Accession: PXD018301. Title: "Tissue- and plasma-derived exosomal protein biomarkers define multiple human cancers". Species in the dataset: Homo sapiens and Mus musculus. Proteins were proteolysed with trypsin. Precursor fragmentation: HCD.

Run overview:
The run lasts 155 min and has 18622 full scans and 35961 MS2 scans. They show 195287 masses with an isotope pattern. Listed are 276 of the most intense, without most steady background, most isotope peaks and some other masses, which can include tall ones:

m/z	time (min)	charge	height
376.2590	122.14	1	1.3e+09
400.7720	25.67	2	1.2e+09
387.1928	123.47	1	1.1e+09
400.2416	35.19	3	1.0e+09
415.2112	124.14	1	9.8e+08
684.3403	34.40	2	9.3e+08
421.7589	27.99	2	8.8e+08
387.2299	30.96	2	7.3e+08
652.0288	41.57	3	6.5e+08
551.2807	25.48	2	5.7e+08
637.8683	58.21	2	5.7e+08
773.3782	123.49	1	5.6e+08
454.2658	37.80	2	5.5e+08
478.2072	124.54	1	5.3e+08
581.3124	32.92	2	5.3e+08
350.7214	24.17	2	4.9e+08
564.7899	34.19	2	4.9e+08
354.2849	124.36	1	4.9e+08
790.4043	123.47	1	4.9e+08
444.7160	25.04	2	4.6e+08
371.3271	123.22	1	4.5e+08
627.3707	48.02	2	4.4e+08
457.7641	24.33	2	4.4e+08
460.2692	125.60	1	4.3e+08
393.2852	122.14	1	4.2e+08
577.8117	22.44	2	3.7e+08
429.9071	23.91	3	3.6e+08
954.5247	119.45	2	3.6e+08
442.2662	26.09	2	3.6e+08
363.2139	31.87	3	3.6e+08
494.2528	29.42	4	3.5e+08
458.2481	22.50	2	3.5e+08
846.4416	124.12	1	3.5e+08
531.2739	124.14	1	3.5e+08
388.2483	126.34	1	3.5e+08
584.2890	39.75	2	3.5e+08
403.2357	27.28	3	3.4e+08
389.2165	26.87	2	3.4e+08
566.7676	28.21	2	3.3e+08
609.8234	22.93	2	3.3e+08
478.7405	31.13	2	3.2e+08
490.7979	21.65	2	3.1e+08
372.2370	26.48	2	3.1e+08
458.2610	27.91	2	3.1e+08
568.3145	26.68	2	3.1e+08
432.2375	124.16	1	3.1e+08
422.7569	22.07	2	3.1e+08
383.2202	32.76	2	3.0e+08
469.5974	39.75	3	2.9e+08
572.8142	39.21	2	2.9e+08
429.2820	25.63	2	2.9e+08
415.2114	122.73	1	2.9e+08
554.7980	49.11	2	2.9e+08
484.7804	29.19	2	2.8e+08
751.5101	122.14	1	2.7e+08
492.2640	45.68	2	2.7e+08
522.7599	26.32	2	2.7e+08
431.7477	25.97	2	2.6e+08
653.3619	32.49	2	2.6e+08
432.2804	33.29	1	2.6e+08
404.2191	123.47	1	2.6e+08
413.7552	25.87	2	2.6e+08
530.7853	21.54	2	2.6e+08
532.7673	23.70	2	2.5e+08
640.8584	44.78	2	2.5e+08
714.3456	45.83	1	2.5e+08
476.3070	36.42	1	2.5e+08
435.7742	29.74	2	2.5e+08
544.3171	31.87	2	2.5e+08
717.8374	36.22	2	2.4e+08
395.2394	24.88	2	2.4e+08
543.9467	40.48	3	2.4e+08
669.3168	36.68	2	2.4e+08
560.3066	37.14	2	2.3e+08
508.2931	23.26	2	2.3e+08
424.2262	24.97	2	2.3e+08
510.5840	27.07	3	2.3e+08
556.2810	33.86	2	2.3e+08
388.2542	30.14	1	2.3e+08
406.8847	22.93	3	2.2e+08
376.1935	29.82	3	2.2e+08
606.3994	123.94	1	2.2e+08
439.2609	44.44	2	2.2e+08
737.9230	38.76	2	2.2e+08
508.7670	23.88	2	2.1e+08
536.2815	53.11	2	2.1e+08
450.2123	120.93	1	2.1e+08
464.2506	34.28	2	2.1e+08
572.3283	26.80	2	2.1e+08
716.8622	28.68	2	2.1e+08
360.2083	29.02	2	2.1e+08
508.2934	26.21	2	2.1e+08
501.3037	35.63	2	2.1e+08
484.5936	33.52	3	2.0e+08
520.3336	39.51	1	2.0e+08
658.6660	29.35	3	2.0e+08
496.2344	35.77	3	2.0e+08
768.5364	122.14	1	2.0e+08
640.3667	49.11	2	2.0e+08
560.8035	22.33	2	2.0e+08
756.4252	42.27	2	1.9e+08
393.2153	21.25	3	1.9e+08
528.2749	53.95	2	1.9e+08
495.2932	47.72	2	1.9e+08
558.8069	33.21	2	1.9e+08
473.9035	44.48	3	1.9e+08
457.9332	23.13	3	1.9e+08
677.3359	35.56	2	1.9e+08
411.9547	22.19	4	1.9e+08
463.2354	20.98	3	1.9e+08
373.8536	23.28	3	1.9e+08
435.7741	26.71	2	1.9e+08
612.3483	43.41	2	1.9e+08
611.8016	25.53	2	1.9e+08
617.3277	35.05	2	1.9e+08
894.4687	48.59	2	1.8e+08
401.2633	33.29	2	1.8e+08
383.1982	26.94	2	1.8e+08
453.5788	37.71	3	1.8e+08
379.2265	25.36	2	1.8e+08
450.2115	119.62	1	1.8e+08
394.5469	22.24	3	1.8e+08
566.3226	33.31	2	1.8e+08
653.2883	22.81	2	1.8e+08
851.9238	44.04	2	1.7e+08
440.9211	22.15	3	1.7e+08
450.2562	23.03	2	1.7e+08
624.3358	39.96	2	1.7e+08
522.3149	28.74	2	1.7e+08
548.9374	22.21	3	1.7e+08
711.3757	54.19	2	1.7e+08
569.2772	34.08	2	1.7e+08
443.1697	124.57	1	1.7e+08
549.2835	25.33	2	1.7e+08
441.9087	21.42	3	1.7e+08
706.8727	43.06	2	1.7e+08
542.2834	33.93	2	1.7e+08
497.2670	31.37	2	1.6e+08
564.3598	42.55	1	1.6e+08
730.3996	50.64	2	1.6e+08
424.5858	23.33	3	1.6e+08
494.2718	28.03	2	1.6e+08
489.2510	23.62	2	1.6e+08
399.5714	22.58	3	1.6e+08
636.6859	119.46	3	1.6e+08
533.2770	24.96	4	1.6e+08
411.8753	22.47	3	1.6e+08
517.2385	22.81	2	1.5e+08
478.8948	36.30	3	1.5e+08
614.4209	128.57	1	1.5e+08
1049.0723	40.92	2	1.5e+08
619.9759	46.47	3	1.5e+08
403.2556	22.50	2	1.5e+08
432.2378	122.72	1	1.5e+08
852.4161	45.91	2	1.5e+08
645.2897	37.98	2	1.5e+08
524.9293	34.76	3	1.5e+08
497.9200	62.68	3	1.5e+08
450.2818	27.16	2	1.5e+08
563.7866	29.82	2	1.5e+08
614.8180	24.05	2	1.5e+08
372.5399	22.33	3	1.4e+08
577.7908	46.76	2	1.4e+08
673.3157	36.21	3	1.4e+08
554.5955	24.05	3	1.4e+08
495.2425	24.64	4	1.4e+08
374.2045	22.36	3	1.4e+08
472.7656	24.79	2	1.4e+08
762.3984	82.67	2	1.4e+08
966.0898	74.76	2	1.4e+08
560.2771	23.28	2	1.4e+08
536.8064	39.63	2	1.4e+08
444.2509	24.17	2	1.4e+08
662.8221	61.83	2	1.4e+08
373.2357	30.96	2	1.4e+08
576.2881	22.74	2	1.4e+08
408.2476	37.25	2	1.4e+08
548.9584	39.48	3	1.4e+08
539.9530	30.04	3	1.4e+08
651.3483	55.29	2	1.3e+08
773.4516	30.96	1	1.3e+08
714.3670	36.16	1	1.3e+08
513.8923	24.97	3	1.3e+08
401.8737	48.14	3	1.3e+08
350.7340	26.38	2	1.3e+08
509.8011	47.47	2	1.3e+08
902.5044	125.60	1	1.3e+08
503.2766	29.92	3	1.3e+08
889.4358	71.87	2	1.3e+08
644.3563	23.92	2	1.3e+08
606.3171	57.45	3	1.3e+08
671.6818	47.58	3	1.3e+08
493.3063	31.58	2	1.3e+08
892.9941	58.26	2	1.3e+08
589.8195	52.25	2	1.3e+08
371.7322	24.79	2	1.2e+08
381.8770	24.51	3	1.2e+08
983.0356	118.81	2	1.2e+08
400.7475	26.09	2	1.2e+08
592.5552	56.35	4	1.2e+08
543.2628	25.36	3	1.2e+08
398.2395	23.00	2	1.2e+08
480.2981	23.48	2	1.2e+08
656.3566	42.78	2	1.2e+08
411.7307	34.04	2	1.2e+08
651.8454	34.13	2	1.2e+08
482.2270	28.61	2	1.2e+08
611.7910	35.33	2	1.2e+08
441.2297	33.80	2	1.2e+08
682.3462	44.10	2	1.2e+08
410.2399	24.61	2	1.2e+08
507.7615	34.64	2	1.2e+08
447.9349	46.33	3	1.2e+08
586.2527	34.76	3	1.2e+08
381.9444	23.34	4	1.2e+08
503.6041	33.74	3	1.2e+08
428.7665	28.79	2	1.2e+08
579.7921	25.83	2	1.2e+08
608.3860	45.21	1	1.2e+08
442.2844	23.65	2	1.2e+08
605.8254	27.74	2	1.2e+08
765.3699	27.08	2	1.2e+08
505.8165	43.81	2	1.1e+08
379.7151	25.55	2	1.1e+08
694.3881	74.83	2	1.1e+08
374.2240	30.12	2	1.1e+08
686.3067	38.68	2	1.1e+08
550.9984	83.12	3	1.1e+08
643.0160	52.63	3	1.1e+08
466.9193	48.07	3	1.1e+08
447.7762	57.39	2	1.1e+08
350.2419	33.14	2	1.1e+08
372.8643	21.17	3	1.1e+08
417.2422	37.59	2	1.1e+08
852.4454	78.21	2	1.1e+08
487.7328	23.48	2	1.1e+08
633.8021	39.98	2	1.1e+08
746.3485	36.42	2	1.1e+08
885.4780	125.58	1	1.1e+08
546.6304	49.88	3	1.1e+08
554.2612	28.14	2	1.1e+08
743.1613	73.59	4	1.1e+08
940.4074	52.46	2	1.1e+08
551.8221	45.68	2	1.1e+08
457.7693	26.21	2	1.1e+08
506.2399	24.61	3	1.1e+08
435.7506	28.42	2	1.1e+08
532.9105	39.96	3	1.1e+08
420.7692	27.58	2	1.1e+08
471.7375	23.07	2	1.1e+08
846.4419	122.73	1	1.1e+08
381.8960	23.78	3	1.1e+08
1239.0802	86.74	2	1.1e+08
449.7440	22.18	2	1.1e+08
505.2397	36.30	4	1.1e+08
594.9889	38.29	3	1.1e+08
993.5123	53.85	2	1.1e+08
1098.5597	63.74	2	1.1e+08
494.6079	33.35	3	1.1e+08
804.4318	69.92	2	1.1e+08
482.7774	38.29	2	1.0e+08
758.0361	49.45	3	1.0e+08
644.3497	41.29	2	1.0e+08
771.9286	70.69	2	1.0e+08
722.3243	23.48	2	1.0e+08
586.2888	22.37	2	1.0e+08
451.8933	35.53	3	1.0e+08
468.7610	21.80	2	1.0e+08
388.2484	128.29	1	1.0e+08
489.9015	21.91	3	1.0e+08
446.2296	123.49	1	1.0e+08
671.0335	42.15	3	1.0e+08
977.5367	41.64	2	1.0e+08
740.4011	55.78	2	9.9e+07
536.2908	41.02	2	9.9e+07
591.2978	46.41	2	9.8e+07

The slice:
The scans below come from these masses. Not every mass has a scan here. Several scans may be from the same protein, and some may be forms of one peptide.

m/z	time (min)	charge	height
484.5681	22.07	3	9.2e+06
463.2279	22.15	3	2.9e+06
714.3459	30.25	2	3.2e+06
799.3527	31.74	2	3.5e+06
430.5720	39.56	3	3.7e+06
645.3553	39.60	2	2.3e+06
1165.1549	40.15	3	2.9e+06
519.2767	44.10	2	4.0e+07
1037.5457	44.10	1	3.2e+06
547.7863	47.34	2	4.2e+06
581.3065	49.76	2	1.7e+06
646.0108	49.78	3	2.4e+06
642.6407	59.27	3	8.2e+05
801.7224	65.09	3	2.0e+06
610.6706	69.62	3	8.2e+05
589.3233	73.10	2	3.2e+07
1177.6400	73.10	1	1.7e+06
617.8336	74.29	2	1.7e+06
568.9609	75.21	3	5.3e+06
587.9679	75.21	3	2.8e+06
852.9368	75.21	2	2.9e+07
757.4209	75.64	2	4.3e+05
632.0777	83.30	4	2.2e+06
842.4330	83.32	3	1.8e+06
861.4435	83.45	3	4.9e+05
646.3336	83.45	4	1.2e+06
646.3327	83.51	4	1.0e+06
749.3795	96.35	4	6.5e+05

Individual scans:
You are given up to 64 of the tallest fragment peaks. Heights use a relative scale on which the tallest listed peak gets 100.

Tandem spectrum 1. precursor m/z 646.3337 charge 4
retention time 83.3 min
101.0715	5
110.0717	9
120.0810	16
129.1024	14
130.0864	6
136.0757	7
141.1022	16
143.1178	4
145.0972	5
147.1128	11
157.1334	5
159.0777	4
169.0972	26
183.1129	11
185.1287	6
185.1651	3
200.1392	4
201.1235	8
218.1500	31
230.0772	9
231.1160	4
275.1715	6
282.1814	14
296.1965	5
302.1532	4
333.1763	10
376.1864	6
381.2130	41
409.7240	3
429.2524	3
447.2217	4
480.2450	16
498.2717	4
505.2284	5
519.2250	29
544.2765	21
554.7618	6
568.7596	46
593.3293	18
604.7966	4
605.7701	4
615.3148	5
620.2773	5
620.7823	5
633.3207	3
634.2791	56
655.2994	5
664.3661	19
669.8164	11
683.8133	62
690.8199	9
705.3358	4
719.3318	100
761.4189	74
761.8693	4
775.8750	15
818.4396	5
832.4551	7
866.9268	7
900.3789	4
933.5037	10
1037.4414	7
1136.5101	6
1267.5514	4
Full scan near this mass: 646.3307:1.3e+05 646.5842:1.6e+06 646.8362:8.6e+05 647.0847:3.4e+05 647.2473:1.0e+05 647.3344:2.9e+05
Leading candidate: (cam)-GDLSGHFEHVMVALVTAPALFDAK (40%) / GD(cam)LSGHFEHVMVALVTAPALFDAK (25%)
Ion assignments for the leading candidate: H immonium (110.0717) | F immonium (120.0810) | y1-H2O (129.1024) | y1-NH3 (130.0864) | internal AP-CO (141.1022) | y1 (147.1128) | internal AL-CO (157.1334) | internal AP (169.0972) | internal AL (185.1287) | y2-H2O (200.1392) | y2-NH3 (201.1235) | y2 (218.1500) | b2 (230.0772) | internal VM (231.1160) | internal PAL (282.1814) | internal MVA (302.1532) | y3 (333.1763) | internal LFD (376.1864) | y7 2+ (381.2130) | internal PALF (429.2524) | internal ALFD (447.2217) | y4 (480.2450) | b9 2+ (519.2250) | internal PALFD (544.2765) | b10 2+ (568.7596) | y5 (593.3293) | internal PALFDA (615.3148) | b11 2+ (634.2791) | y6 (664.3661) | b12 2+ (683.8133) | b13 2+ (719.3318) | y7 (761.4189) | b14 2+ (775.8750) | y8 (832.4551) | b16-H2O 2+ (866.9268) | b8 (900.3789) | y9 (933.5037) | b9 (1037.4414) | b10 (1136.5101) | b11 (1267.5514)

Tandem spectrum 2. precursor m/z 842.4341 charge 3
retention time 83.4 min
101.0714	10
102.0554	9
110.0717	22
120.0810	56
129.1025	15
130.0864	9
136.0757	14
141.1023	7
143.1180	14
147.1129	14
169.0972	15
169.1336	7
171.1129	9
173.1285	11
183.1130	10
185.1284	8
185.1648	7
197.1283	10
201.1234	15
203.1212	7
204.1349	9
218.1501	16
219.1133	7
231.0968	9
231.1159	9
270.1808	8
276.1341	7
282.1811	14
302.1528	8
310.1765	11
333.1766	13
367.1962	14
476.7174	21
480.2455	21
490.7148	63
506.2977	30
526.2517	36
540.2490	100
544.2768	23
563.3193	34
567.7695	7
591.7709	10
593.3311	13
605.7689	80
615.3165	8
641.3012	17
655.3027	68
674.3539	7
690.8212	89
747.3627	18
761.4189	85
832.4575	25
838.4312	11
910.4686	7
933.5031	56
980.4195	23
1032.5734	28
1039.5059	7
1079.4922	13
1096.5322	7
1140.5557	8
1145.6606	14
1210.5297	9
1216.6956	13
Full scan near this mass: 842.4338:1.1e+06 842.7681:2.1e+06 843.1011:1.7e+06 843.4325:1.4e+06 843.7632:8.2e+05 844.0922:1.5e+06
Leading candidate: GDLSGHFEHVMVALVTAPALFDAK (99%)
Ion assignments: E immonium (102.0554) | H immonium (110.0717) | F immonium (120.0810) | y1-H2O (129.1025) | y1-NH3 (130.0864) | internal AP-CO (141.1023) | internal VA-CO (143.1180) | y1 (147.1129) | internal AP (169.0972) | internal VA (171.1129) | internal AL (185.1284) | y2-NH3 (201.1234) | internal VM-CO (203.1212) | y2 (218.1501) | internal VM (231.1159) | internal PAL (282.1811) | internal MVA (302.1528) | y3 (333.1766) | y4 (480.2455) | b9 2+ (490.7148) | b10 2+ (540.2490) | internal PALFD (544.2768) | y5 (593.3311) | b11 2+ (605.7689) | internal PALFDA (615.3165) | b12 2+ (655.3027) | b13 2+ (690.8212) | b14 2+ (747.3627) | y7 (761.4189) | y8 (832.4575) | y9 (933.5031) | b9 (980.4195) | y10 (1032.5734) | b10 (1079.4922) | y11 (1145.6606) | b11 (1210.5297) | y12 (1216.6956)

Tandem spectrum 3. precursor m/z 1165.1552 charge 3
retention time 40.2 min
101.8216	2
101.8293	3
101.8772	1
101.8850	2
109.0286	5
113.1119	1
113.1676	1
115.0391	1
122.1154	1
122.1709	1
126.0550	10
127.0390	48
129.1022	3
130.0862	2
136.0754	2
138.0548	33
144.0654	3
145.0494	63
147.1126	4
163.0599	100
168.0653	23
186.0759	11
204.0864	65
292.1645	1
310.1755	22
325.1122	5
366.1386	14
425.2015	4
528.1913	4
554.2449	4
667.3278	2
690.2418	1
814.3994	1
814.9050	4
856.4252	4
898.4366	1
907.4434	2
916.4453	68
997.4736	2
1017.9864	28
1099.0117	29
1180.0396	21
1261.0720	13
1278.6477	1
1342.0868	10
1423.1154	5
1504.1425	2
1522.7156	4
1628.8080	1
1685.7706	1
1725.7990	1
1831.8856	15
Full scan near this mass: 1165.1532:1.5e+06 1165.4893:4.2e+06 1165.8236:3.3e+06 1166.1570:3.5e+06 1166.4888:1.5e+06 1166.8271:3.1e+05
Leading candidate: ARVWN(HexNAc2Hex9)STFIEDYK (90%)
Ion assignments: y1-H2O (129.1022) | y1-NH3 (130.0862) | Y immonium (136.0754) | HexNAc fragment oxonium (138.0548) | HexNAc fragment oxonium (144.0654) | y1 (147.1126) | HexNAc-2H2O oxonium (168.0653) | HexNAc-H2O oxonium (186.0759) | HexNAc oxonium (204.0864) | y2-H2O (292.1645) | y2 (310.1755) | HexHexNAc oxonium (366.1386) | y3 (425.2015) | Hex2HexNAc oxonium (528.1913) | y4 (554.2449) | y5 (667.3278) | y6 (814.3994) | Y0 2+ (814.9050) | Y1 2+ (916.4453) | Y2 2+ (1017.9864) | Y3 2+ (1099.0117) | Y4 2+ (1180.0396) | Y5 2+ (1261.0720) | Y0 (1628.8080) | Y1 (1831.8856)

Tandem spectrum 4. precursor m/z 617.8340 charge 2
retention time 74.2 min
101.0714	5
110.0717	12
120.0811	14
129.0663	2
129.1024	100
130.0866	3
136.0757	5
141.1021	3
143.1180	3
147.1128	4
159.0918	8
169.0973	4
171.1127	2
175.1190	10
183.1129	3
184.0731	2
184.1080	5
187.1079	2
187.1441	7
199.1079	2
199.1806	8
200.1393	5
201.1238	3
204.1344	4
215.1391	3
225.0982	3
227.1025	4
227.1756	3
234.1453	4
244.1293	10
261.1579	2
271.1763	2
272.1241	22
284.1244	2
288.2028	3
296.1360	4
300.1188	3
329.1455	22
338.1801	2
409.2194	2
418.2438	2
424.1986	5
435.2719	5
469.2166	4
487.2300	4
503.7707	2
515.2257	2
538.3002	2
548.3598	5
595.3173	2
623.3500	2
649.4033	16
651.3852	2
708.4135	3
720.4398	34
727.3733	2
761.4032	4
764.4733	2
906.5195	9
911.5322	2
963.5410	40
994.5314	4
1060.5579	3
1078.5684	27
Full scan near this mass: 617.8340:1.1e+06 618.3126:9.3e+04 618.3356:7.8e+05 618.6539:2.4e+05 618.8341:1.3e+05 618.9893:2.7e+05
Leading candidate: (cam)-VDGWATLFLR (85%)
Ion assignments: F immonium (120.0811) | a1 (129.1024) | W immonium (159.0918) | y1 (175.1190) | internal TL-CO (187.1441) | internal TL (215.1391) | a2 (244.1293) | internal LF (261.1579) | y2-NH3 (271.1763) | b2 (272.1241) | y2 (288.2028) | b3 (329.1455) | y3-NH3 (418.2438) | y3 (435.2719) | a4 (487.2300) | b4 (515.2257) | y4 (548.3598) | y5 (649.4033) | y6 (720.4398) | y7 (906.5195) | y8 (963.5410) | y9 (1078.5684)

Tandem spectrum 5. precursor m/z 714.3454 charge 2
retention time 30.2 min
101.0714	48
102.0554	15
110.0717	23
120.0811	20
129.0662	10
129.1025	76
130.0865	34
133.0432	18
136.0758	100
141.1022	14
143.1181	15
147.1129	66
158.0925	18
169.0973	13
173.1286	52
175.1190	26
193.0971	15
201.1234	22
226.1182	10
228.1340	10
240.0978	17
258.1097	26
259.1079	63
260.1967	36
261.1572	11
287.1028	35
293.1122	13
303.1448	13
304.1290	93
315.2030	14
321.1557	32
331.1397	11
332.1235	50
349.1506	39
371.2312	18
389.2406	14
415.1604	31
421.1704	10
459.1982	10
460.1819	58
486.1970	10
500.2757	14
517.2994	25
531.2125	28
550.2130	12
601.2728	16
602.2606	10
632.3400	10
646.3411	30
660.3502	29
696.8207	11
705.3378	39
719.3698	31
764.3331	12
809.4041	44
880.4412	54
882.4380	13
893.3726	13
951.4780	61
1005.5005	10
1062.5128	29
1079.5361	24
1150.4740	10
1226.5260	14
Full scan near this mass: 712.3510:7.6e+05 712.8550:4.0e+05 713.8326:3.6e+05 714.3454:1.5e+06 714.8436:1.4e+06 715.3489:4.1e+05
Leading candidate: unknown

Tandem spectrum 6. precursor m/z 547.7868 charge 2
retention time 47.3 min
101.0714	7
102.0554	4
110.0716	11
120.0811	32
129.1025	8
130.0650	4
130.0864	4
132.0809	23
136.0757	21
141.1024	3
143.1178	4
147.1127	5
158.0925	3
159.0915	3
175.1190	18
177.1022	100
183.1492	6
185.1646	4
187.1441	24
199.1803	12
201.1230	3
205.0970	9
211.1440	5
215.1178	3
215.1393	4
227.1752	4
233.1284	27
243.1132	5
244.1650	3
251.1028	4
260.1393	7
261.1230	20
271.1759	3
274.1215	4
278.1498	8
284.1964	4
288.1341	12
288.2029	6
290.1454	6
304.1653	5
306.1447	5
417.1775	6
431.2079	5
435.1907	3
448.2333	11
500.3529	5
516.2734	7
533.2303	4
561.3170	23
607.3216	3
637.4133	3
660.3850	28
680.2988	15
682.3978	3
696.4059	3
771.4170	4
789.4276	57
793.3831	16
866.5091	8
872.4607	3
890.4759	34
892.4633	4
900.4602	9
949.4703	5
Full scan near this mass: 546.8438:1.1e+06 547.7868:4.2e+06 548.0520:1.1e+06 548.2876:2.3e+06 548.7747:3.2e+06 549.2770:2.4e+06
Leading candidate: (cam)-FTEVLC(cam)LR (85%)
Ion assignments: E immonium (102.0554) | F immonium (120.0811) | y1-NH3 (158.0925) | y1 (175.1190) | a1 (177.1022) | b1 (205.0970) | y2-NH3 (271.1759) | internal LC(cam) (274.1215) | a2 (278.1498) | b2-H2O (288.1341) | y2 (288.2029) | b2 (306.1447) | b3-H2O (417.1775) | y3-NH3 (431.2079) | b3 (435.1907) | y3 (448.2333) | y4 (561.3170) | y5 (660.3850) | y6-H2O (771.4170) | y6 (789.4276) | y7-H2O (872.4607) | y7 (890.4759)

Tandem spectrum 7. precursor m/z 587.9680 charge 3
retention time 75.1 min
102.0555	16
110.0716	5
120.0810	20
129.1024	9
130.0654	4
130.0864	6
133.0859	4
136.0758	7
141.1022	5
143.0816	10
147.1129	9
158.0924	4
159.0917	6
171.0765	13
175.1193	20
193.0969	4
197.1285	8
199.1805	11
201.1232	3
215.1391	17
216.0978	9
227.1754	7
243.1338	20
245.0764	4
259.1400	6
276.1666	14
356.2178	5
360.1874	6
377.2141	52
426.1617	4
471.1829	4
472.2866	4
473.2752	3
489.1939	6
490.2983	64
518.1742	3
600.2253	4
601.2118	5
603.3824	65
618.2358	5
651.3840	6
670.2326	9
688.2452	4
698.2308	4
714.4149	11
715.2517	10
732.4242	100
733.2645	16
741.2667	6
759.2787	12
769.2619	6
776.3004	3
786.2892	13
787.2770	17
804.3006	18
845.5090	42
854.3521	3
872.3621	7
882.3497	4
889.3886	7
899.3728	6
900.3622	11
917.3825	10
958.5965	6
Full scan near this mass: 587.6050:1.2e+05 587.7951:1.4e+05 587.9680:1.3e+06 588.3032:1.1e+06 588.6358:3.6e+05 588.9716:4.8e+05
Leading candidate: (cam)-GTGTDEDALIEILTTR (50%) / GTGTD(cam)EDALIEILTTR (25%)
Ion assignments for the leading candidate: E immonium (102.0555) | y1-NH3 (158.0924) | y1 (175.1193) | internal LT-H2O (197.1285) | internal LI-CO (199.1805) | internal LT (215.1391) | b2 (216.0978) | internal LI (227.1754) | internal IE (243.1338) | internal DE (245.0764) | y2-NH3 (259.1400) | y2 (276.1666) | internal LIE (356.2178) | y3-NH3 (360.1874) | y3 (377.2141) | b5-H2O (471.1829) | y4-H2O (472.2866) | y4-NH3 (473.2752) | b5 (489.1939) | y4 (490.2983) | b6-H2O (600.2253) | y5 (603.3824) | b6 (618.2358) | y6-H2O (714.4149) | b7-H2O (715.2517) | y6 (732.4242) | b7 (733.2645) | a8 (776.3004) | b8-H2O (786.2892) | b8 (804.3006) | y7 (845.5090) | a9 (889.3886) | b9-H2O (899.3728) | b9 (917.3825) | y8 (958.5965)

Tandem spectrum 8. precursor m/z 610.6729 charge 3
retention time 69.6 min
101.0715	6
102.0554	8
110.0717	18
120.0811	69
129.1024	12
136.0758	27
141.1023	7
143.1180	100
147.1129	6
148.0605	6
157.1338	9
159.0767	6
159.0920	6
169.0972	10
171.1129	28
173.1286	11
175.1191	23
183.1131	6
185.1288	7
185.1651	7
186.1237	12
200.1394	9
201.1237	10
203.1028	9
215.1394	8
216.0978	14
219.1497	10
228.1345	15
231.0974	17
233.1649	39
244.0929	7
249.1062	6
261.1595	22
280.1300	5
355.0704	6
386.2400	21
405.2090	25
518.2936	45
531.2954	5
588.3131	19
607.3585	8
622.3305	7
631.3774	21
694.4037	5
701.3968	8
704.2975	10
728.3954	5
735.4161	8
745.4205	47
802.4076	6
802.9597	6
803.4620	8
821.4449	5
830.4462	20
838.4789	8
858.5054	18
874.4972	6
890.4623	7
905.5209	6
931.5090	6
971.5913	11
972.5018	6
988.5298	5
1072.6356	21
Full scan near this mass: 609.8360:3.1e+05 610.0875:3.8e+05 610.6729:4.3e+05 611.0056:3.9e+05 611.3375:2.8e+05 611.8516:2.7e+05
Leading candidate: GLGTDEK(cam)TLINILTER (30%) / GLGTD(cam)EKTLINILTER (20%) / GLGTDE(cam)KTLINILTER (20%)
Ion assignments for the leading candidate: E immonium (102.0554) | a2 (143.1180) | internal GT (159.0767) | b2 (171.1129) | y1 (175.1191) | a3 (200.1394) | internal TE-CO (203.1028) | internal TL (215.1394) | b3 (228.1345) | internal TE (231.0974) | y3 (405.2090) | y4 (518.2936) | y5 (631.3774) | y6-NH3 (728.3954) | y6 (745.4205) | y14-H2O 2+ (821.4449) | y14 2+ (830.4462) | y7 (858.5054) | y8 (971.5913) | b9 (972.5018) | y9 (1072.6356)

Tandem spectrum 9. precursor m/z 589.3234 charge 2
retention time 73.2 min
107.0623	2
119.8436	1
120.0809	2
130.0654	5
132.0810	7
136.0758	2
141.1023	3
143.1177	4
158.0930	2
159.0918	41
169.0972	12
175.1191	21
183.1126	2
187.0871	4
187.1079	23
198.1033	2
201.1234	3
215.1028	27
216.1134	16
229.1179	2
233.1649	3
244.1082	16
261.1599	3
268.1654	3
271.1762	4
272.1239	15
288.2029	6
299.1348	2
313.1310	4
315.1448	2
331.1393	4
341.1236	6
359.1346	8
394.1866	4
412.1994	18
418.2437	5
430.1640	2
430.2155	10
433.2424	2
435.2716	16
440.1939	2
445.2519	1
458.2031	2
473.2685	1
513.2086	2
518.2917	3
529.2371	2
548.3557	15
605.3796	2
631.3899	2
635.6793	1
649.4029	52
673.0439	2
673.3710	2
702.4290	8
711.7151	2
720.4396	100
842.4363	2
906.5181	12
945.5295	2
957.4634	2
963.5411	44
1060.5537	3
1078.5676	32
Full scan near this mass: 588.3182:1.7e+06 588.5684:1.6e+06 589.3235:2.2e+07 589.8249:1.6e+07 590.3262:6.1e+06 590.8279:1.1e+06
Compared with scan 4, the neutral mass is about 57.02 Da lighter. Shared peaks include scan 4's y2, y3, y4, y5, y6, y7, y8 and y9. Shifted by that mass: that scan's b2 to 215.1028, b3 to 272.1239, b4 to 458.2031.
Leading candidate: VDGWATLFLR (99%)
Ion assignments: F immonium (120.0809) | y1-NH3 (158.0930) | W immonium (159.0918) | y1 (175.1191) | a2 (187.1079) | b2 (215.1028) | internal GW-CO (216.1134) | internal LF-CO (233.1649) | internal GW (244.1082) | internal LF (261.1599) | y2-NH3 (271.1762) | b3 (272.1239) | y2 (288.2029) | internal GWA (315.1448) | internal DGW (359.1346) | y3-NH3 (418.2437) | internal ATLF (433.2424) | y3 (435.2716) | b4-H2O (440.1939) | y7-NH3 2+ (445.2519) | b4 (458.2031) | y8-H2O 2+ (473.2685) | b5 (529.2371) | y4 (548.3557) | y5-H2O (631.3899) | y5 (649.4029) | y6-H2O (702.4290) | y6 (720.4396) | y7 (906.5181) | y8-H2O (945.5295) | y8 (963.5411) | y9-H2O (1060.5537) | y9 (1078.5676)

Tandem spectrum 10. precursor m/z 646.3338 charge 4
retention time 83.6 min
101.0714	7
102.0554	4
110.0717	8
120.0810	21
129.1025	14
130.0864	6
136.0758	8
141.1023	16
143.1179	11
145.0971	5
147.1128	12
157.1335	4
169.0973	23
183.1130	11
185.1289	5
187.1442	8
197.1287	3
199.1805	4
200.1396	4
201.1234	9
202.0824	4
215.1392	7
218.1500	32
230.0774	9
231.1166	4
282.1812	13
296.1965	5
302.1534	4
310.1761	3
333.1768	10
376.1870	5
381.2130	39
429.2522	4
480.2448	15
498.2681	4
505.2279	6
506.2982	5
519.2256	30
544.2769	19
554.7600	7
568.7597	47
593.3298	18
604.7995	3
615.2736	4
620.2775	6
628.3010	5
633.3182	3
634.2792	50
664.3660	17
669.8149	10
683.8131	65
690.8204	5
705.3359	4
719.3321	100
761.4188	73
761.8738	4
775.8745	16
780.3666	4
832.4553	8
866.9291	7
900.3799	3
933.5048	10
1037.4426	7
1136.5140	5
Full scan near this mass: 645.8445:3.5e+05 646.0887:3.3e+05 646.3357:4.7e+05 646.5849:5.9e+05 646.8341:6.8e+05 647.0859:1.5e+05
Leading candidate: (cam)-GDLSGHFEHVMVALVTAPALFDAK (45%) / GD(cam)LSGHFEHVMVALVTAPALFDAK (20%)
Ion assignments for the leading candidate: E immonium (102.0554) | H immonium (110.0717) | F immonium (120.0810) | y1-H2O (129.1025) | y1-NH3 (130.0864) | internal AP-CO (141.1023) | y1 (147.1128) | internal AL-CO (157.1335) | internal AP (169.0973) | internal AL (185.1289) | y2-H2O (200.1396) | y2-NH3 (201.1234) | a2 (202.0824) | y2 (218.1500) | b2 (230.0774) | internal VM (231.1166) | internal PAL (282.1812) | internal MVA (302.1534) | y3 (333.1768) | internal LFD (376.1870) | y7 2+ (381.2130) | internal PALF (429.2522) | y4 (480.2448) | b9 2+ (519.2256) | internal PALFD (544.2769) | b10 2+ (568.7597) | y5 (593.3298) | b11 2+ (634.2792) | y6 (664.3660) | b12 2+ (683.8131) | b13 2+ (719.3321) | y7 (761.4188) | b14 2+ (775.8745) | y8 (832.4553) | b16-H2O 2+ (866.9291) | b8 (900.3799) | y9 (933.5048) | b9 (1037.4426) | b10 (1136.5140)

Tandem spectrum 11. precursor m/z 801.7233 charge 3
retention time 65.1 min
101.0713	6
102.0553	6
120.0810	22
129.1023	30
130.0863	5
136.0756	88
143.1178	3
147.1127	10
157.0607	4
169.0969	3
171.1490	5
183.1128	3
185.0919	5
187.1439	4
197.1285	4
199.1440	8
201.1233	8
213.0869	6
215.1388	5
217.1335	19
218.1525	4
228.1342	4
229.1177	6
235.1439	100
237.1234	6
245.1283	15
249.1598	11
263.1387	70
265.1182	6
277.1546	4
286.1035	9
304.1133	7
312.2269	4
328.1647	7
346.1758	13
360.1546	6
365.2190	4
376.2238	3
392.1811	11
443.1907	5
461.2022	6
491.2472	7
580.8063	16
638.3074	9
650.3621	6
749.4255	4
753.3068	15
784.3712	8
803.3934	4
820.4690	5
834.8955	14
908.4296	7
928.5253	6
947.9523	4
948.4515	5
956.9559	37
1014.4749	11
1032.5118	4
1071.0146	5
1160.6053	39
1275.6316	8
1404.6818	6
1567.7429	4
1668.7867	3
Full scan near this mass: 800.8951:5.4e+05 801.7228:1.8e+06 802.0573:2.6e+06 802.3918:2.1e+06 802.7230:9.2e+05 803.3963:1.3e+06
Leading candidate: VYIDPFTYEDPNEAVREFAK (99%)
Ion assignments: E immonium (102.0553) | F immonium (120.0810) | y1-H2O (129.1023) | y1-NH3 (130.0863) | Y immonium (136.0756) | y1 (147.1127) | y3 2+ (183.1128) | internal DP-CO (185.0919) | y2-NH3 (201.1233) | internal DP (213.0869) | y2 (218.1525) | internal ID (229.1177) | a2 (235.1439) | internal TY-CO (237.1234) | b2-H2O (245.1283) | internal YI-CO (249.1598) | b2 (263.1387) | internal TY (265.1182) | internal YI (277.1546) | internal PFT-H2O (328.1647) | internal PFT (346.1758) | internal DPF (360.1546) | y3 (365.2190) | b3 (376.2238) | internal YID (392.1811) | internal DPFT (461.2022) | b4 (491.2472) | y10 2+ (580.8063) | y5 (650.3621) | y6 (749.4255) | internal PFTYED (753.3068) | y13 2+ (784.3712) | y7 (820.4690) | y14 2+ (834.8955) | y15 2+ (908.4296) | y16-H2O 2+ (947.9523) | y16-NH3 2+ (948.4515) | y16 2+ (956.9559) | y17 2+ (1014.4749) | y18 2+ (1071.0146) | y10 (1160.6053) | y11 (1275.6316) | y12 (1404.6818) | y13 (1567.7429) | y14 (1668.7867)

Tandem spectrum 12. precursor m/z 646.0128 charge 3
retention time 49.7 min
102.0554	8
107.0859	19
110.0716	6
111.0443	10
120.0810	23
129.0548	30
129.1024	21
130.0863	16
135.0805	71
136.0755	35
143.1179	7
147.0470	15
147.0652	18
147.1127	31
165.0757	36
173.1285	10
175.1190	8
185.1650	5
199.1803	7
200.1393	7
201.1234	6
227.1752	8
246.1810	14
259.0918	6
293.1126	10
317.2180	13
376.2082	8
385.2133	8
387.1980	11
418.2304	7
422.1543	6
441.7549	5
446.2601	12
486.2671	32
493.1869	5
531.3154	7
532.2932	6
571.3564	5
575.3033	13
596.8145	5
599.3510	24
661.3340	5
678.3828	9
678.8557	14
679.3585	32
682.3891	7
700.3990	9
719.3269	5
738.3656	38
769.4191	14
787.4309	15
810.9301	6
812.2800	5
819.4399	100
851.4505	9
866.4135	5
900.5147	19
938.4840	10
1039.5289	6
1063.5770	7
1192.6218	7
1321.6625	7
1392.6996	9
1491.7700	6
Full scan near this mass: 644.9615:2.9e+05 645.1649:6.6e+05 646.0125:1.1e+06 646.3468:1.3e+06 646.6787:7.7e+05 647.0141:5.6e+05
Leading candidate: no confident match

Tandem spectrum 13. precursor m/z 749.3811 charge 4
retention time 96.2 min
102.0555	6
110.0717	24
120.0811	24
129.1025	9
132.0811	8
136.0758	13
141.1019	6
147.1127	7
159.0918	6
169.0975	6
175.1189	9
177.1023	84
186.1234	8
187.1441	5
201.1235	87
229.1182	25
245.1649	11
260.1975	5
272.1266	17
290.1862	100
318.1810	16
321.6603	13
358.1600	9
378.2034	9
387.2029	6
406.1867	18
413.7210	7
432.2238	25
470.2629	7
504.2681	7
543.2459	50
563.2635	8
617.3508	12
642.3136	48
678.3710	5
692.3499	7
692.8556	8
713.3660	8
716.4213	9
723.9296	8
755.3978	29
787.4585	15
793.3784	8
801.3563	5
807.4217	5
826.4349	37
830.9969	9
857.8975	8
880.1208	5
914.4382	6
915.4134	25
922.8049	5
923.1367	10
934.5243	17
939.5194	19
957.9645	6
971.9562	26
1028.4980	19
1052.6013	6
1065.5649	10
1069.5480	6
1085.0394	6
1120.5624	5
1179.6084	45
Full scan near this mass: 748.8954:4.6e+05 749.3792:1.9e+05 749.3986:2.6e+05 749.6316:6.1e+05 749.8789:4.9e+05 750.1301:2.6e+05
Leading candidate: DIEDSIKGELSGH(cam)FEDLLLAIVHC(cam)AR (25%) / DIEDSIK(cam)GELSGHFEDLLLAIVHC(cam)AR (15%) / DIEDSIKGELSGHFE(cam)DLLLAIVHC(cam)AR (10%) / DIEDSIKGE(cam)LSGHFEDLLLAIVHC(cam)AR (10%)
Ion assignments for the leading candidate: E immonium (102.0555) | H immonium (110.0717) | F immonium (120.0811) | y1 (175.1189) | internal KG (186.1234) | a2 (201.1235) | b2 (229.1182) | y4 2+ (272.1266) | y5 2+ (321.6603) | b3 (358.1600) | y6 2+ (378.2034) | y3 (406.1867) | y7 2+ (413.7210) | y8 2+ (470.2629) | y4 (543.2459) | y5 (642.3136) | y24 4+ (692.3499) | y6 (755.3978) | b14 2+ (793.3784) | y7 (826.4349) | b15 2+ (857.8975) | b16 2+ (915.4134) | y24 3+ (922.8049) | y24 3+ iso1 (923.1367) | y8 (939.5194) | b17 2+ (971.9562) | b18 2+ (1028.4980) | y9 (1052.6013) | b19 2+ (1085.0394) | b20 2+ (1120.5624)

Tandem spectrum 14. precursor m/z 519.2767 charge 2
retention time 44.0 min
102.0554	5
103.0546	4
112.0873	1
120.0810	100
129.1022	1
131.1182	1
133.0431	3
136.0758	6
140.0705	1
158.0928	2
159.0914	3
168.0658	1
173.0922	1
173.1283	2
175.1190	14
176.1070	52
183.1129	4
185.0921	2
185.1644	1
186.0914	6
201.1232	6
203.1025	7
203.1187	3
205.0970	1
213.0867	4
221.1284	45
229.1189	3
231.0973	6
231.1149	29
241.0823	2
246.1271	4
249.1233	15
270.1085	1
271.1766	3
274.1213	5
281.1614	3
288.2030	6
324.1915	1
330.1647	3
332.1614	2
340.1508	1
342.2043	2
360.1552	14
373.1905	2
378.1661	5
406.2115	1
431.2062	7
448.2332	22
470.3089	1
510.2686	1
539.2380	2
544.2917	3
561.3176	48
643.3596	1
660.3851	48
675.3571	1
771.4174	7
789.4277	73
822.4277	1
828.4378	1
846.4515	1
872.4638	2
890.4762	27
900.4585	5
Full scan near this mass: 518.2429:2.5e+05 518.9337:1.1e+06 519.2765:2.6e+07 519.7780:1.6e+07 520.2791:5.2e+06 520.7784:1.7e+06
Compared with scan 6, the neutral mass is about 57.02 Da lighter. The peaks in common include that scan's y1, y2, y3, y4, y5, y6 and y7. Moved by the same mass: that scan's b2 to 249.1233, b3 to 378.1661.
Leading candidate: FTEVLC(cam)LR (99%)
Ion assignments: E immonium (102.0554) | R-NH3 immonium (112.0873) | F immonium (120.0810) | C(cam) immonium (133.0431) | y1-NH3 (158.0928) | y1 (175.1190) | internal EV-CO (201.1232) | internal TE-CO (203.1025) | internal TE-H2O (213.0867) | a2 (221.1284) | internal EV (229.1189) | internal TE (231.0973) | b2-H2O (231.1149) | internal LC(cam)-CO (246.1271) | b2 (249.1233) | y2-NH3 (271.1766) | internal LC(cam) (274.1213) | y4 2+ (281.1614) | y2 (288.2030) | internal EVL-H2O (324.1915) | internal TEV (330.1647) | internal EVL (342.2043) | b3-H2O (360.1552) | internal VLC(cam) (373.1905) | b3 (378.1661) | y3-NH3 (431.2062) | y3 (448.2332) | parent-H2O 2+ (510.2686) | y4-NH3 (544.2917) | y4 (561.3176) | y5-NH3 (643.3596) | y5 (660.3851) | y6-H2O (771.4174) | y6 (789.4277) | y7-H2O (872.4638) | y7 (890.4762)

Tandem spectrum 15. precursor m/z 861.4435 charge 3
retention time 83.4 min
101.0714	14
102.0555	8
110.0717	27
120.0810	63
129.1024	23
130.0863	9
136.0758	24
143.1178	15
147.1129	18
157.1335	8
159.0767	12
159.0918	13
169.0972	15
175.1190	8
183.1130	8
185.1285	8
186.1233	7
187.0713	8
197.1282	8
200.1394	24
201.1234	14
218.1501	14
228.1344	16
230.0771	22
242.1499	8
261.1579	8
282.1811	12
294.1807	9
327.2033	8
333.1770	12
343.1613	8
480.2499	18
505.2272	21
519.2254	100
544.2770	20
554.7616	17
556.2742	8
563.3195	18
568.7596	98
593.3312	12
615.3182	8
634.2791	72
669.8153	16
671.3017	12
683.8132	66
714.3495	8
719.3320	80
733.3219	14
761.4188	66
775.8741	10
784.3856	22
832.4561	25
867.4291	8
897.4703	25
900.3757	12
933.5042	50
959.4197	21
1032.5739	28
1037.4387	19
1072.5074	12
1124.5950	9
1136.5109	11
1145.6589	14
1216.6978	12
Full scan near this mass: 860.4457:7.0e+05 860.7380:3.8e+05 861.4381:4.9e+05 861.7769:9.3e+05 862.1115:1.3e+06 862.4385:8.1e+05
Against scan 2, the neutral mass is about 57.03 Da heavier. Recurring here: that scan's y4, y5, y7, y8, y9, y10, y11 and y12. Moved by the same mass, divided by the ion's charge: scan 2's b9 to 1037.4387, b9 2+ to 519.2254, b10 to 1136.5109, b10 2+ to 568.7596, b11 2+ to 634.2791.
Leading candidate: (cam)-GDLSGHFEHVMVALVTAPALFDAK (55%) / GD(cam)LSGHFEHVMVALVTAPALFDAK (20%)
Ion assignments for the leading candidate: E immonium (102.0555) | H immonium (110.0717) | F immonium (120.0810) | y1-H2O (129.1024) | y1-NH3 (130.0863) | y1 (147.1129) | internal AL-CO (157.1335) | internal DA-CO (159.0767) | internal AP (169.0972) | internal AL (185.1285) | internal DA (187.0713) | y2-H2O (200.1394) | y2-NH3 (201.1234) | y2 (218.1501) | b2 (230.0771) | internal LF (261.1579) | internal PAL (282.1811) | y3 (333.1770) | b3 (343.1613) | y4 (480.2499) | b9 2+ (519.2254) | internal PALFD (544.2770) | b10 2+ (568.7596) | y5 (593.3312) | internal PALFDA (615.3182) | b11 2+ (634.2791) | b12 2+ (683.8132) | b13 2+ (719.3320) | y7 (761.4188) | b14 2+ (775.8741) | y8 (832.4561) | y9 (933.5042) | y10 (1032.5739) | b9 (1037.4387) | b10 (1136.5109) | y11 (1145.6589) | y12 (1216.6978)

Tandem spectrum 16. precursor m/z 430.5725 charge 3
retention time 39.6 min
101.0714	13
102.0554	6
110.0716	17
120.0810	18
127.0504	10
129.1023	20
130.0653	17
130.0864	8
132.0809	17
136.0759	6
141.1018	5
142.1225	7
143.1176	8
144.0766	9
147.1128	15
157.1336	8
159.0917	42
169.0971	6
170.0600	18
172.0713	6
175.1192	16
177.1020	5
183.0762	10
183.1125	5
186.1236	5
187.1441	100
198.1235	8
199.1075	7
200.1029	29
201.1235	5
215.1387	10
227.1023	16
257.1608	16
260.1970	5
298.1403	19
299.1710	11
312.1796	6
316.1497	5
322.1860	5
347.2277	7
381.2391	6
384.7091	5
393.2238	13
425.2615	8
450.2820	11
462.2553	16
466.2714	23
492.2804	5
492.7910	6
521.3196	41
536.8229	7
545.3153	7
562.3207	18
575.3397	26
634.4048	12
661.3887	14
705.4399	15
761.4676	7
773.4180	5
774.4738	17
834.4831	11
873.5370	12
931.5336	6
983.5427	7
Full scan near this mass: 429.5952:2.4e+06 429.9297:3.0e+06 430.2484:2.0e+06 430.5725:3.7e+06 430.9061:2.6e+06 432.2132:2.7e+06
Leading candidate: WTAPEAIAFRK (99%)
Ion assignments: E immonium (102.0554) | F immonium (120.0810) | y1-H2O (129.1023) | y1-NH3 (130.0864) | y1 (147.1128) | W immonium (159.0917) | internal APE (298.1403) | y3 (450.2820) | y8 2+ (466.2714) | y4 (521.3196) | y5 (634.4048) | y6 (705.4399) | y7 (834.4831) | y8 (931.5336)
Further peaks fit a co-eluting peptide: TIAQVLVHLHR (3+, m/z 429.60): y1 (175.1192) | b2 (215.1387) | y2 (312.1796) | y3 (425.2615) | y4 (562.3207) | y5 (661.3887) | y6 (774.4738) | y7 (873.5370)

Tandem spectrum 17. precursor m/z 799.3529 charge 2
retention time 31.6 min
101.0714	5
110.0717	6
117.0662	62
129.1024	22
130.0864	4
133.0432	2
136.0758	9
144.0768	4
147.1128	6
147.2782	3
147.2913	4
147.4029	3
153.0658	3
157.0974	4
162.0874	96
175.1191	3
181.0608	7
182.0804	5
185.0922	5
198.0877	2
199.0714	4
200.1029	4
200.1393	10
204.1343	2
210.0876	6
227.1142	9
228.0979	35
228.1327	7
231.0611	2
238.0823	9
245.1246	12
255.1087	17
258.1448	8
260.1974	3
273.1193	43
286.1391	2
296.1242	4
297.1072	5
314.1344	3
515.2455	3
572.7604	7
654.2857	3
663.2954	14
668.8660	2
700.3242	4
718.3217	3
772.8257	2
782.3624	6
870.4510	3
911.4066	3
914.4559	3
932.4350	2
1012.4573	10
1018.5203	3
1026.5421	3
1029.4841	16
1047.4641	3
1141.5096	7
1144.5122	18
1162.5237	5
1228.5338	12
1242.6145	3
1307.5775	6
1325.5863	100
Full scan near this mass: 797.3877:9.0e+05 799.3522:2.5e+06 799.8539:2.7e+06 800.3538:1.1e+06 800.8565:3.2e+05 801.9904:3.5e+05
Leading candidate: (cam)-SQPSETERLTDDY (75%)
Ion assignments: Q immonium (101.0714) | a1 (117.0662) | Y immonium (136.0758) | internal PS-CO (157.0974) | y1 (182.0804) | internal PS (185.0922) | internal DD (231.0611) | a2 (245.1246) | b2-H2O (255.1087) | b2 (273.1193) | internal PSE-H2O (296.1242) | y2 (297.1072) | internal PSE (314.1344) | y11-H2O 2+ (654.2857) | y11 2+ (663.2954) | internal PSETER (700.3242) | y12-H2O 2+ (718.3217) | y6 (782.3624) | y7 (911.4066) | y8 (1012.4573) | y9 (1141.5096) | y10 (1228.5338) | y11-H2O (1307.5775) | y11 (1325.5863)

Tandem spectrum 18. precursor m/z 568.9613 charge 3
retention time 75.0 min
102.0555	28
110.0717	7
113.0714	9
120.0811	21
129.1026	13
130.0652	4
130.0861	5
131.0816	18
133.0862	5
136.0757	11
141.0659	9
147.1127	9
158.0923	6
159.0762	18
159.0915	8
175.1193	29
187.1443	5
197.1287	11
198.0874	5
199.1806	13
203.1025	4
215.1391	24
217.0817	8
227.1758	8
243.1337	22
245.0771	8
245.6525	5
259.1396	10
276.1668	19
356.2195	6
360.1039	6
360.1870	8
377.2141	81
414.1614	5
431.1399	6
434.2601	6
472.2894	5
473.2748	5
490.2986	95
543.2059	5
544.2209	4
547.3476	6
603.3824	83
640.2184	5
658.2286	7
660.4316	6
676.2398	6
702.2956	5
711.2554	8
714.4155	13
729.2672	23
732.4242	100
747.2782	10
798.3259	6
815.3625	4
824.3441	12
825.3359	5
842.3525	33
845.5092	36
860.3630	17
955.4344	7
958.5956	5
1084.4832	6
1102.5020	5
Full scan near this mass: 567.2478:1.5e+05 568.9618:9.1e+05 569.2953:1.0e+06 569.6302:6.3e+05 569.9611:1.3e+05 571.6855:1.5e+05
Leading candidate: GTGTDEDALIEILTTR (99%)
Ion assignments: E immonium (102.0555) | a2 (131.0816) | b2-H2O (141.0659) | y1-NH3 (158.0923) | b2 (159.0762) | y1 (175.1193) | internal LT-CO (187.1443) | internal LT-H2O (197.1287) | b3-H2O (198.0874) | internal LI-CO (199.1806) | internal TT (203.1025) | internal LT (215.1391) | internal TD (217.0817) | internal LI (227.1758) | internal IE (243.1337) | internal DE (245.0771) | y4 2+ (245.6525) | y2-NH3 (259.1396) | y2 (276.1668) | internal LIE (356.2195) | internal DED (360.1039) | y3-NH3 (360.1870) | y3 (377.2141) | b5-H2O (414.1614) | internal DEDA (431.1399) | y4-H2O (472.2894) | y4-NH3 (473.2748) | y4 (490.2986) | b6-H2O (543.2059) | y5 (603.3824) | b7-H2O (658.2286) | b7 (676.2398) | y6-H2O (714.4155) | b8-H2O (729.2672) | y6 (732.4242) | b8 (747.2782) | b9-H2O (842.3525) | y7 (845.5092) | b9 (860.3630) | b10-H2O (955.4344) | y8 (958.5956) | b11-H2O (1084.4832)

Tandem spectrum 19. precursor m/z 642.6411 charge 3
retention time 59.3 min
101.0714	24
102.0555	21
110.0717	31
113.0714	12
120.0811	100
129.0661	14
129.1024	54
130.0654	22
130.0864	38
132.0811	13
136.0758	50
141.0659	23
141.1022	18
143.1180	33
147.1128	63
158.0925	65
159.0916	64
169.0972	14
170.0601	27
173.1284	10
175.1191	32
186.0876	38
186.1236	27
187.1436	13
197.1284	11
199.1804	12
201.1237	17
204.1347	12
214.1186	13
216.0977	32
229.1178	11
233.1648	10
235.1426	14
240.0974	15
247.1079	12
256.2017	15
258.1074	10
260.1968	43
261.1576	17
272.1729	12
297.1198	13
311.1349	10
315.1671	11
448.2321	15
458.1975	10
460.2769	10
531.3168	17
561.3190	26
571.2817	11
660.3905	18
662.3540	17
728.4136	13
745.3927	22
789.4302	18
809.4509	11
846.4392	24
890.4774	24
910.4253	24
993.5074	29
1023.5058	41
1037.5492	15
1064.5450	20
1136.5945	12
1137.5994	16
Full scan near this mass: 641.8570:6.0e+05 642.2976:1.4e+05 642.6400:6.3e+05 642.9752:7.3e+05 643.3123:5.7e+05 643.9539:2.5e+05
Leading candidate: (cam)-WGTDEDKFTEVLC(cam)LR (40%) / WGTDEDK(cam)FTEVLC(cam)LR (10%) / WGTDE(cam)DKFTEVLC(cam)LR (5%) / WGTDED(cam)KFTEVLC(cam)LR (5%)
Ion assignments for the leading candidate: E immonium (102.0555) | F immonium (120.0811) | y1-NH3 (158.0925) | W immonium (159.0916) | y1 (175.1191) | y3 (448.2321) | y4 (561.3190) | y5 (660.3905) | y6 (789.4302) | y7 (890.4774) | y8 (1037.5492)

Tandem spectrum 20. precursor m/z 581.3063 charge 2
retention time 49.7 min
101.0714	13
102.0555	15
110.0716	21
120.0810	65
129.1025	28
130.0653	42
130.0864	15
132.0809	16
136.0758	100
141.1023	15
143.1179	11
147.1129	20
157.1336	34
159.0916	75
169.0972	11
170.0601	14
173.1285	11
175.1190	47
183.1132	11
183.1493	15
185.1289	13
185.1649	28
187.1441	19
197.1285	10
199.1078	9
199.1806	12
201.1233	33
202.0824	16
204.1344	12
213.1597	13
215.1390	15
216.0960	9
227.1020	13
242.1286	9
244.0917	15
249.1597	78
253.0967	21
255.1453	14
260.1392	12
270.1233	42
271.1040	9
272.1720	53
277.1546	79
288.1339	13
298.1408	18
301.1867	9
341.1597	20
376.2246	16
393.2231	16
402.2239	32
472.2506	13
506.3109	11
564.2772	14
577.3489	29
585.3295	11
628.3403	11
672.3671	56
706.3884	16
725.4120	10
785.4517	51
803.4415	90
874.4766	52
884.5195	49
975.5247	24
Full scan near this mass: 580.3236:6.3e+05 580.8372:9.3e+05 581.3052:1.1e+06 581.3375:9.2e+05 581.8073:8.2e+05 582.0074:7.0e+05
Against scan 16, this peptide measures about 128.10 Da lighter. Shifted by that mass: scan 16's y4 to 393.2231 (y3 here), y5 to 506.3109 (y4 here), y6 to 577.3489 (y5 here), y7 to 706.3884 (y6 here), y8 to 803.4415 (y7 here).
Leading candidate: WTAPEAIAFR (99%)
Ion assignments: E immonium (102.0555) | F immonium (120.0810) | W immonium (159.0916) | y1 (175.1190) | a2 (260.1392) | b2-H2O (270.1233) | b2 (288.1339) | internal APE (298.1408) | b3-H2O (341.1597) | y3 (393.2231) | y7 2+ (402.2239) | y4 (506.3109) | y5 (577.3489) | y6 (706.3884) | y7 (803.4415) | y8 (874.4766) | y9 (975.5247)
Further peaks fit a co-eluting peptide: IYVISLAEPR (2+, m/z 580.84): y2 (272.1720) | b2 (277.1546) | b3 (376.2246) | y4 (472.2506) | y6 (672.3671) | y7 (785.4517) | y8 (884.5195)

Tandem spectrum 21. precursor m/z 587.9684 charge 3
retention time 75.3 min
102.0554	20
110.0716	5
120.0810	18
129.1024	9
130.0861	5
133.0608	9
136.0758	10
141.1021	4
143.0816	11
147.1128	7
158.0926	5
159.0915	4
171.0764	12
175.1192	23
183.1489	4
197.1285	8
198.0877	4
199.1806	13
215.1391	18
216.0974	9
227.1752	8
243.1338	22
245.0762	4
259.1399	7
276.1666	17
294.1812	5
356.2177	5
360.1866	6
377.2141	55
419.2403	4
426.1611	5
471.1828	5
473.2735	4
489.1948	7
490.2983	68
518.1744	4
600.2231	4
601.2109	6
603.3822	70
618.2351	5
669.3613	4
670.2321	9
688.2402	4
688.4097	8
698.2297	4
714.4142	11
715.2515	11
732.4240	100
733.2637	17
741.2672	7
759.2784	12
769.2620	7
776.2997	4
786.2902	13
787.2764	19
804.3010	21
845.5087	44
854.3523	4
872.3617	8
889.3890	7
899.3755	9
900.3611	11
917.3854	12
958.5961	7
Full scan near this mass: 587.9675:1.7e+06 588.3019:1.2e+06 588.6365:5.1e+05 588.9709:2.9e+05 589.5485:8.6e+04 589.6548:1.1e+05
Leading candidate: (cam)-GTGTDEDALIEILTTR (40%) / GTGTD(cam)EDALIEILTTR (30%)
Ion assignments for the leading candidate: E immonium (102.0554) | y1-NH3 (158.0926) | y1 (175.1192) | internal LT-H2O (197.1285) | b2-H2O (198.0877) | internal LI-CO (199.1806) | internal LT (215.1391) | b2 (216.0974) | internal LI (227.1752) | internal IE (243.1338) | internal DE (245.0762) | y2-NH3 (259.1399) | y2 (276.1666) | internal LIE (356.2177) | y3-NH3 (360.1866) | y3 (377.2141) | b5-H2O (471.1828) | y4-NH3 (473.2735) | b5 (489.1948) | y4 (490.2983) | b6-H2O (600.2231) | y5 (603.3822) | b6 (618.2351) | y6-H2O (714.4142) | b7-H2O (715.2515) | y6 (732.4240) | b7 (733.2637) | b8-H2O (786.2902) | b8 (804.3010) | y7 (845.5087) | a9 (889.3890) | b9-H2O (899.3755) | b9 (917.3854) | y8 (958.5961)

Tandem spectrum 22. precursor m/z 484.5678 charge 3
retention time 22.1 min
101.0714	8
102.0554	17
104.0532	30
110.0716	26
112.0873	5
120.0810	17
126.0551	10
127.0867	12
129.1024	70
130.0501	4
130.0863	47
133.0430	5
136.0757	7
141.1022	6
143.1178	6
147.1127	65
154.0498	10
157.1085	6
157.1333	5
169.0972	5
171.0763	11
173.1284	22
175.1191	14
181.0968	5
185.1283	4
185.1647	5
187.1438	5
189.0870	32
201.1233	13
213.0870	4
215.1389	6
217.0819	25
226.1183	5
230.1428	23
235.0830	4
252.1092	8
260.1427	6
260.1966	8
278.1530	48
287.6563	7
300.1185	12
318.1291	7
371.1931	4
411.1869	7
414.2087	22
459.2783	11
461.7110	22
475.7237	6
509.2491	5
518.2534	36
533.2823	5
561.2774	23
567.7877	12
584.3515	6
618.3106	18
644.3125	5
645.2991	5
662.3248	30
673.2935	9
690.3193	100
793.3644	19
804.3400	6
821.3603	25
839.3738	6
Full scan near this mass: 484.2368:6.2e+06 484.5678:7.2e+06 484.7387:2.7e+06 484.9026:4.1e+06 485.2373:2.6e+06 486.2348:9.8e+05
Leading candidate: SETVLTC(cam)SN(deam)GRAR (99%)
Ion assignments: E immonium (102.0554) | R-NH3 immonium (112.0873) | C(cam) immonium (133.0430) | y1-H2O (157.1085) | y1 (175.1191) | a2 (189.0870) | b2 (217.0819) | y4 2+ (230.1428) | y5 2+ (287.6563) | b3-H2O (300.1185) | b3 (318.1291) | y7 2+ (411.1869) | y4 (459.2783) | y8 2+ (461.7110) | y9-H2O 2+ (509.2491) | y9 2+ (518.2534) | y10 2+ (567.7877) | y11 2+ (618.3106) | y6-NH3 (644.3125) | y7-NH3 (804.3400) | y7 (821.3603)

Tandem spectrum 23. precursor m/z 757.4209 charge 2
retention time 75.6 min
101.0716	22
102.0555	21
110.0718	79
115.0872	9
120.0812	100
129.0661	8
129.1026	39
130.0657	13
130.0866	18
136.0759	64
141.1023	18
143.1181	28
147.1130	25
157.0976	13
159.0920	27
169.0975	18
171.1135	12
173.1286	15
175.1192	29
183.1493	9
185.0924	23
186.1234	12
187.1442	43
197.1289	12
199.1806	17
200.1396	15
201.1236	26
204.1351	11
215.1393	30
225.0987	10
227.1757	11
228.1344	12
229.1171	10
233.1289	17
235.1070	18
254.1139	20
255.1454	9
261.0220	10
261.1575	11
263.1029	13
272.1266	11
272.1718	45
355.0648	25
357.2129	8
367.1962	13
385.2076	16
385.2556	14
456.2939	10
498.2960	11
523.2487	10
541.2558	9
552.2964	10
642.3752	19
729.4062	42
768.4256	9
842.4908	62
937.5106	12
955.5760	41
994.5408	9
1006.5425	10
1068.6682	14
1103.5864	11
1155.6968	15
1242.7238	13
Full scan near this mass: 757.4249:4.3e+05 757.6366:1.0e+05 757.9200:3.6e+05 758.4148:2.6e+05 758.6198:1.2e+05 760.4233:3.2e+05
Leading candidate: SSPSSLILSWAIPR (50%) / SSPSSLILSWALPR (50%)
Ion assignments for the leading candidate: W immonium (159.0920) | y1 (175.1192) | b3-H2O (254.1139) | y2-NH3 (255.1454) | b3 (272.1266) | y2 (272.1718) | internal PSSL (385.2076) | y3 (385.2556) | y4 (456.2939) | internal PSSLI (498.2960) | y5 (642.3752) | y6 (729.4062) | y7 (842.4908) | y8 (955.5760) | y9 (1068.6682) | y10 (1155.6968) | y11 (1242.7238)

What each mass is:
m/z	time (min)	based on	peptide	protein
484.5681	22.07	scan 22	SETVLTC(cam)SN(deam)GRAR	Itga3
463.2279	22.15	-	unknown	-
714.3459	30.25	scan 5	unknown	-
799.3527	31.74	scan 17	(cam)-SQPSETERLTDDY (uncertain)	Itga3, if the peptide is right
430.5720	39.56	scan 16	WTAPEAIAFRK	Ephb4 (or a close relative)
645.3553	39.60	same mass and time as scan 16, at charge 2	WTAPEAIAFRK	Ephb4 (or a close relative)
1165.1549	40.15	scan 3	ARVWN(HexNAc2Hex9)STFIEDYK	Itga3
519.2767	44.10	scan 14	FTEVLC(cam)LR	Anxa3
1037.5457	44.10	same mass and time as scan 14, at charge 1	FTEVLC(cam)LR	Anxa3
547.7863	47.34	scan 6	(cam)-FTEVLC(cam)LR	Anxa3
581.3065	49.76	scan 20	WTAPEAIAFR	Ephb4 (or a close relative)
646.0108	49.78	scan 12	unknown	-
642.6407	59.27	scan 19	(cam)-WGTDEDKFTEVLC(cam)LR (only a guess)	Anxa3, if the peptide is right
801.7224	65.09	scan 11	VYIDPFTYEDPNEAVREFAK	Ephb4 (or a close relative)
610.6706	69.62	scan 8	GLGTDEK(cam)TLINILTER (only a guess)	Anxa3, if the peptide is right
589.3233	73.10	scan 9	VDGWATLFLR	Itga3
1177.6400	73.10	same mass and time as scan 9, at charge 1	VDGWATLFLR	Itga3
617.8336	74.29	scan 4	(cam)-VDGWATLFLR	Itga3
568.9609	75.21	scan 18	GTGTDEDALIEILTTR	Anxa3
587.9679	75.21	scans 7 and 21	(cam)-GTGTDEDALIEILTTR (only a guess)	Anxa3, if the peptide is right
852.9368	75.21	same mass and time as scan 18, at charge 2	GTGTDEDALIEILTTR	Anxa3
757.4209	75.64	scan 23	SSPSSLILSWAIPR (I or L uncertain)	Ephb4
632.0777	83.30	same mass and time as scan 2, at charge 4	GDLSGHFEHVMVALVTAPALFDAK	Anxa3
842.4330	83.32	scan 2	GDLSGHFEHVMVALVTAPALFDAK	Anxa3
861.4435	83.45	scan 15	(cam)-GDLSGHFEHVMVALVTAPALFDAK (uncertain)	Anxa3, if the peptide is right
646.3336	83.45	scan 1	(cam)-GDLSGHFEHVMVALVTAPALFDAK (only a guess)	Anxa3, if the peptide is right
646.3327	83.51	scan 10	(cam)-GDLSGHFEHVMVALVTAPALFDAK (only a guess)	Anxa3, if the peptide is right
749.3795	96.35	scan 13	DIEDSIKGELSGH(cam)FEDLLLAIVHC(cam)AR (only a guess)	Anxa3, if the peptide is right

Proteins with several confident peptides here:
- Scans 2, 6, 14 and 18: 3 peptides of Annexin A3 (Anxa3, O35639). These scans cover residues 74-97, 105-120 and 197-204 of its 323 residues. Scans 1, 7, 8, 10, 13, 15, 19 and 21 may belong here too.
- Scans 3, 4, 9 and 22: 3 peptides of Integrin alpha-3 (Itga3, Q62470). These scans cover residues 900-912, 933-945 and 952-961 of its 1053 residues. Scan 17 may belong here too.
- Scans 11, 16, 20 and 23: 4 peptides of Ephrin type-B receptor 4 (Ephb4, P54761). These scans cover residues 445-458, 589-608 and 786-796 of its 987 residues. 3 of the peptides could also come from a close relative.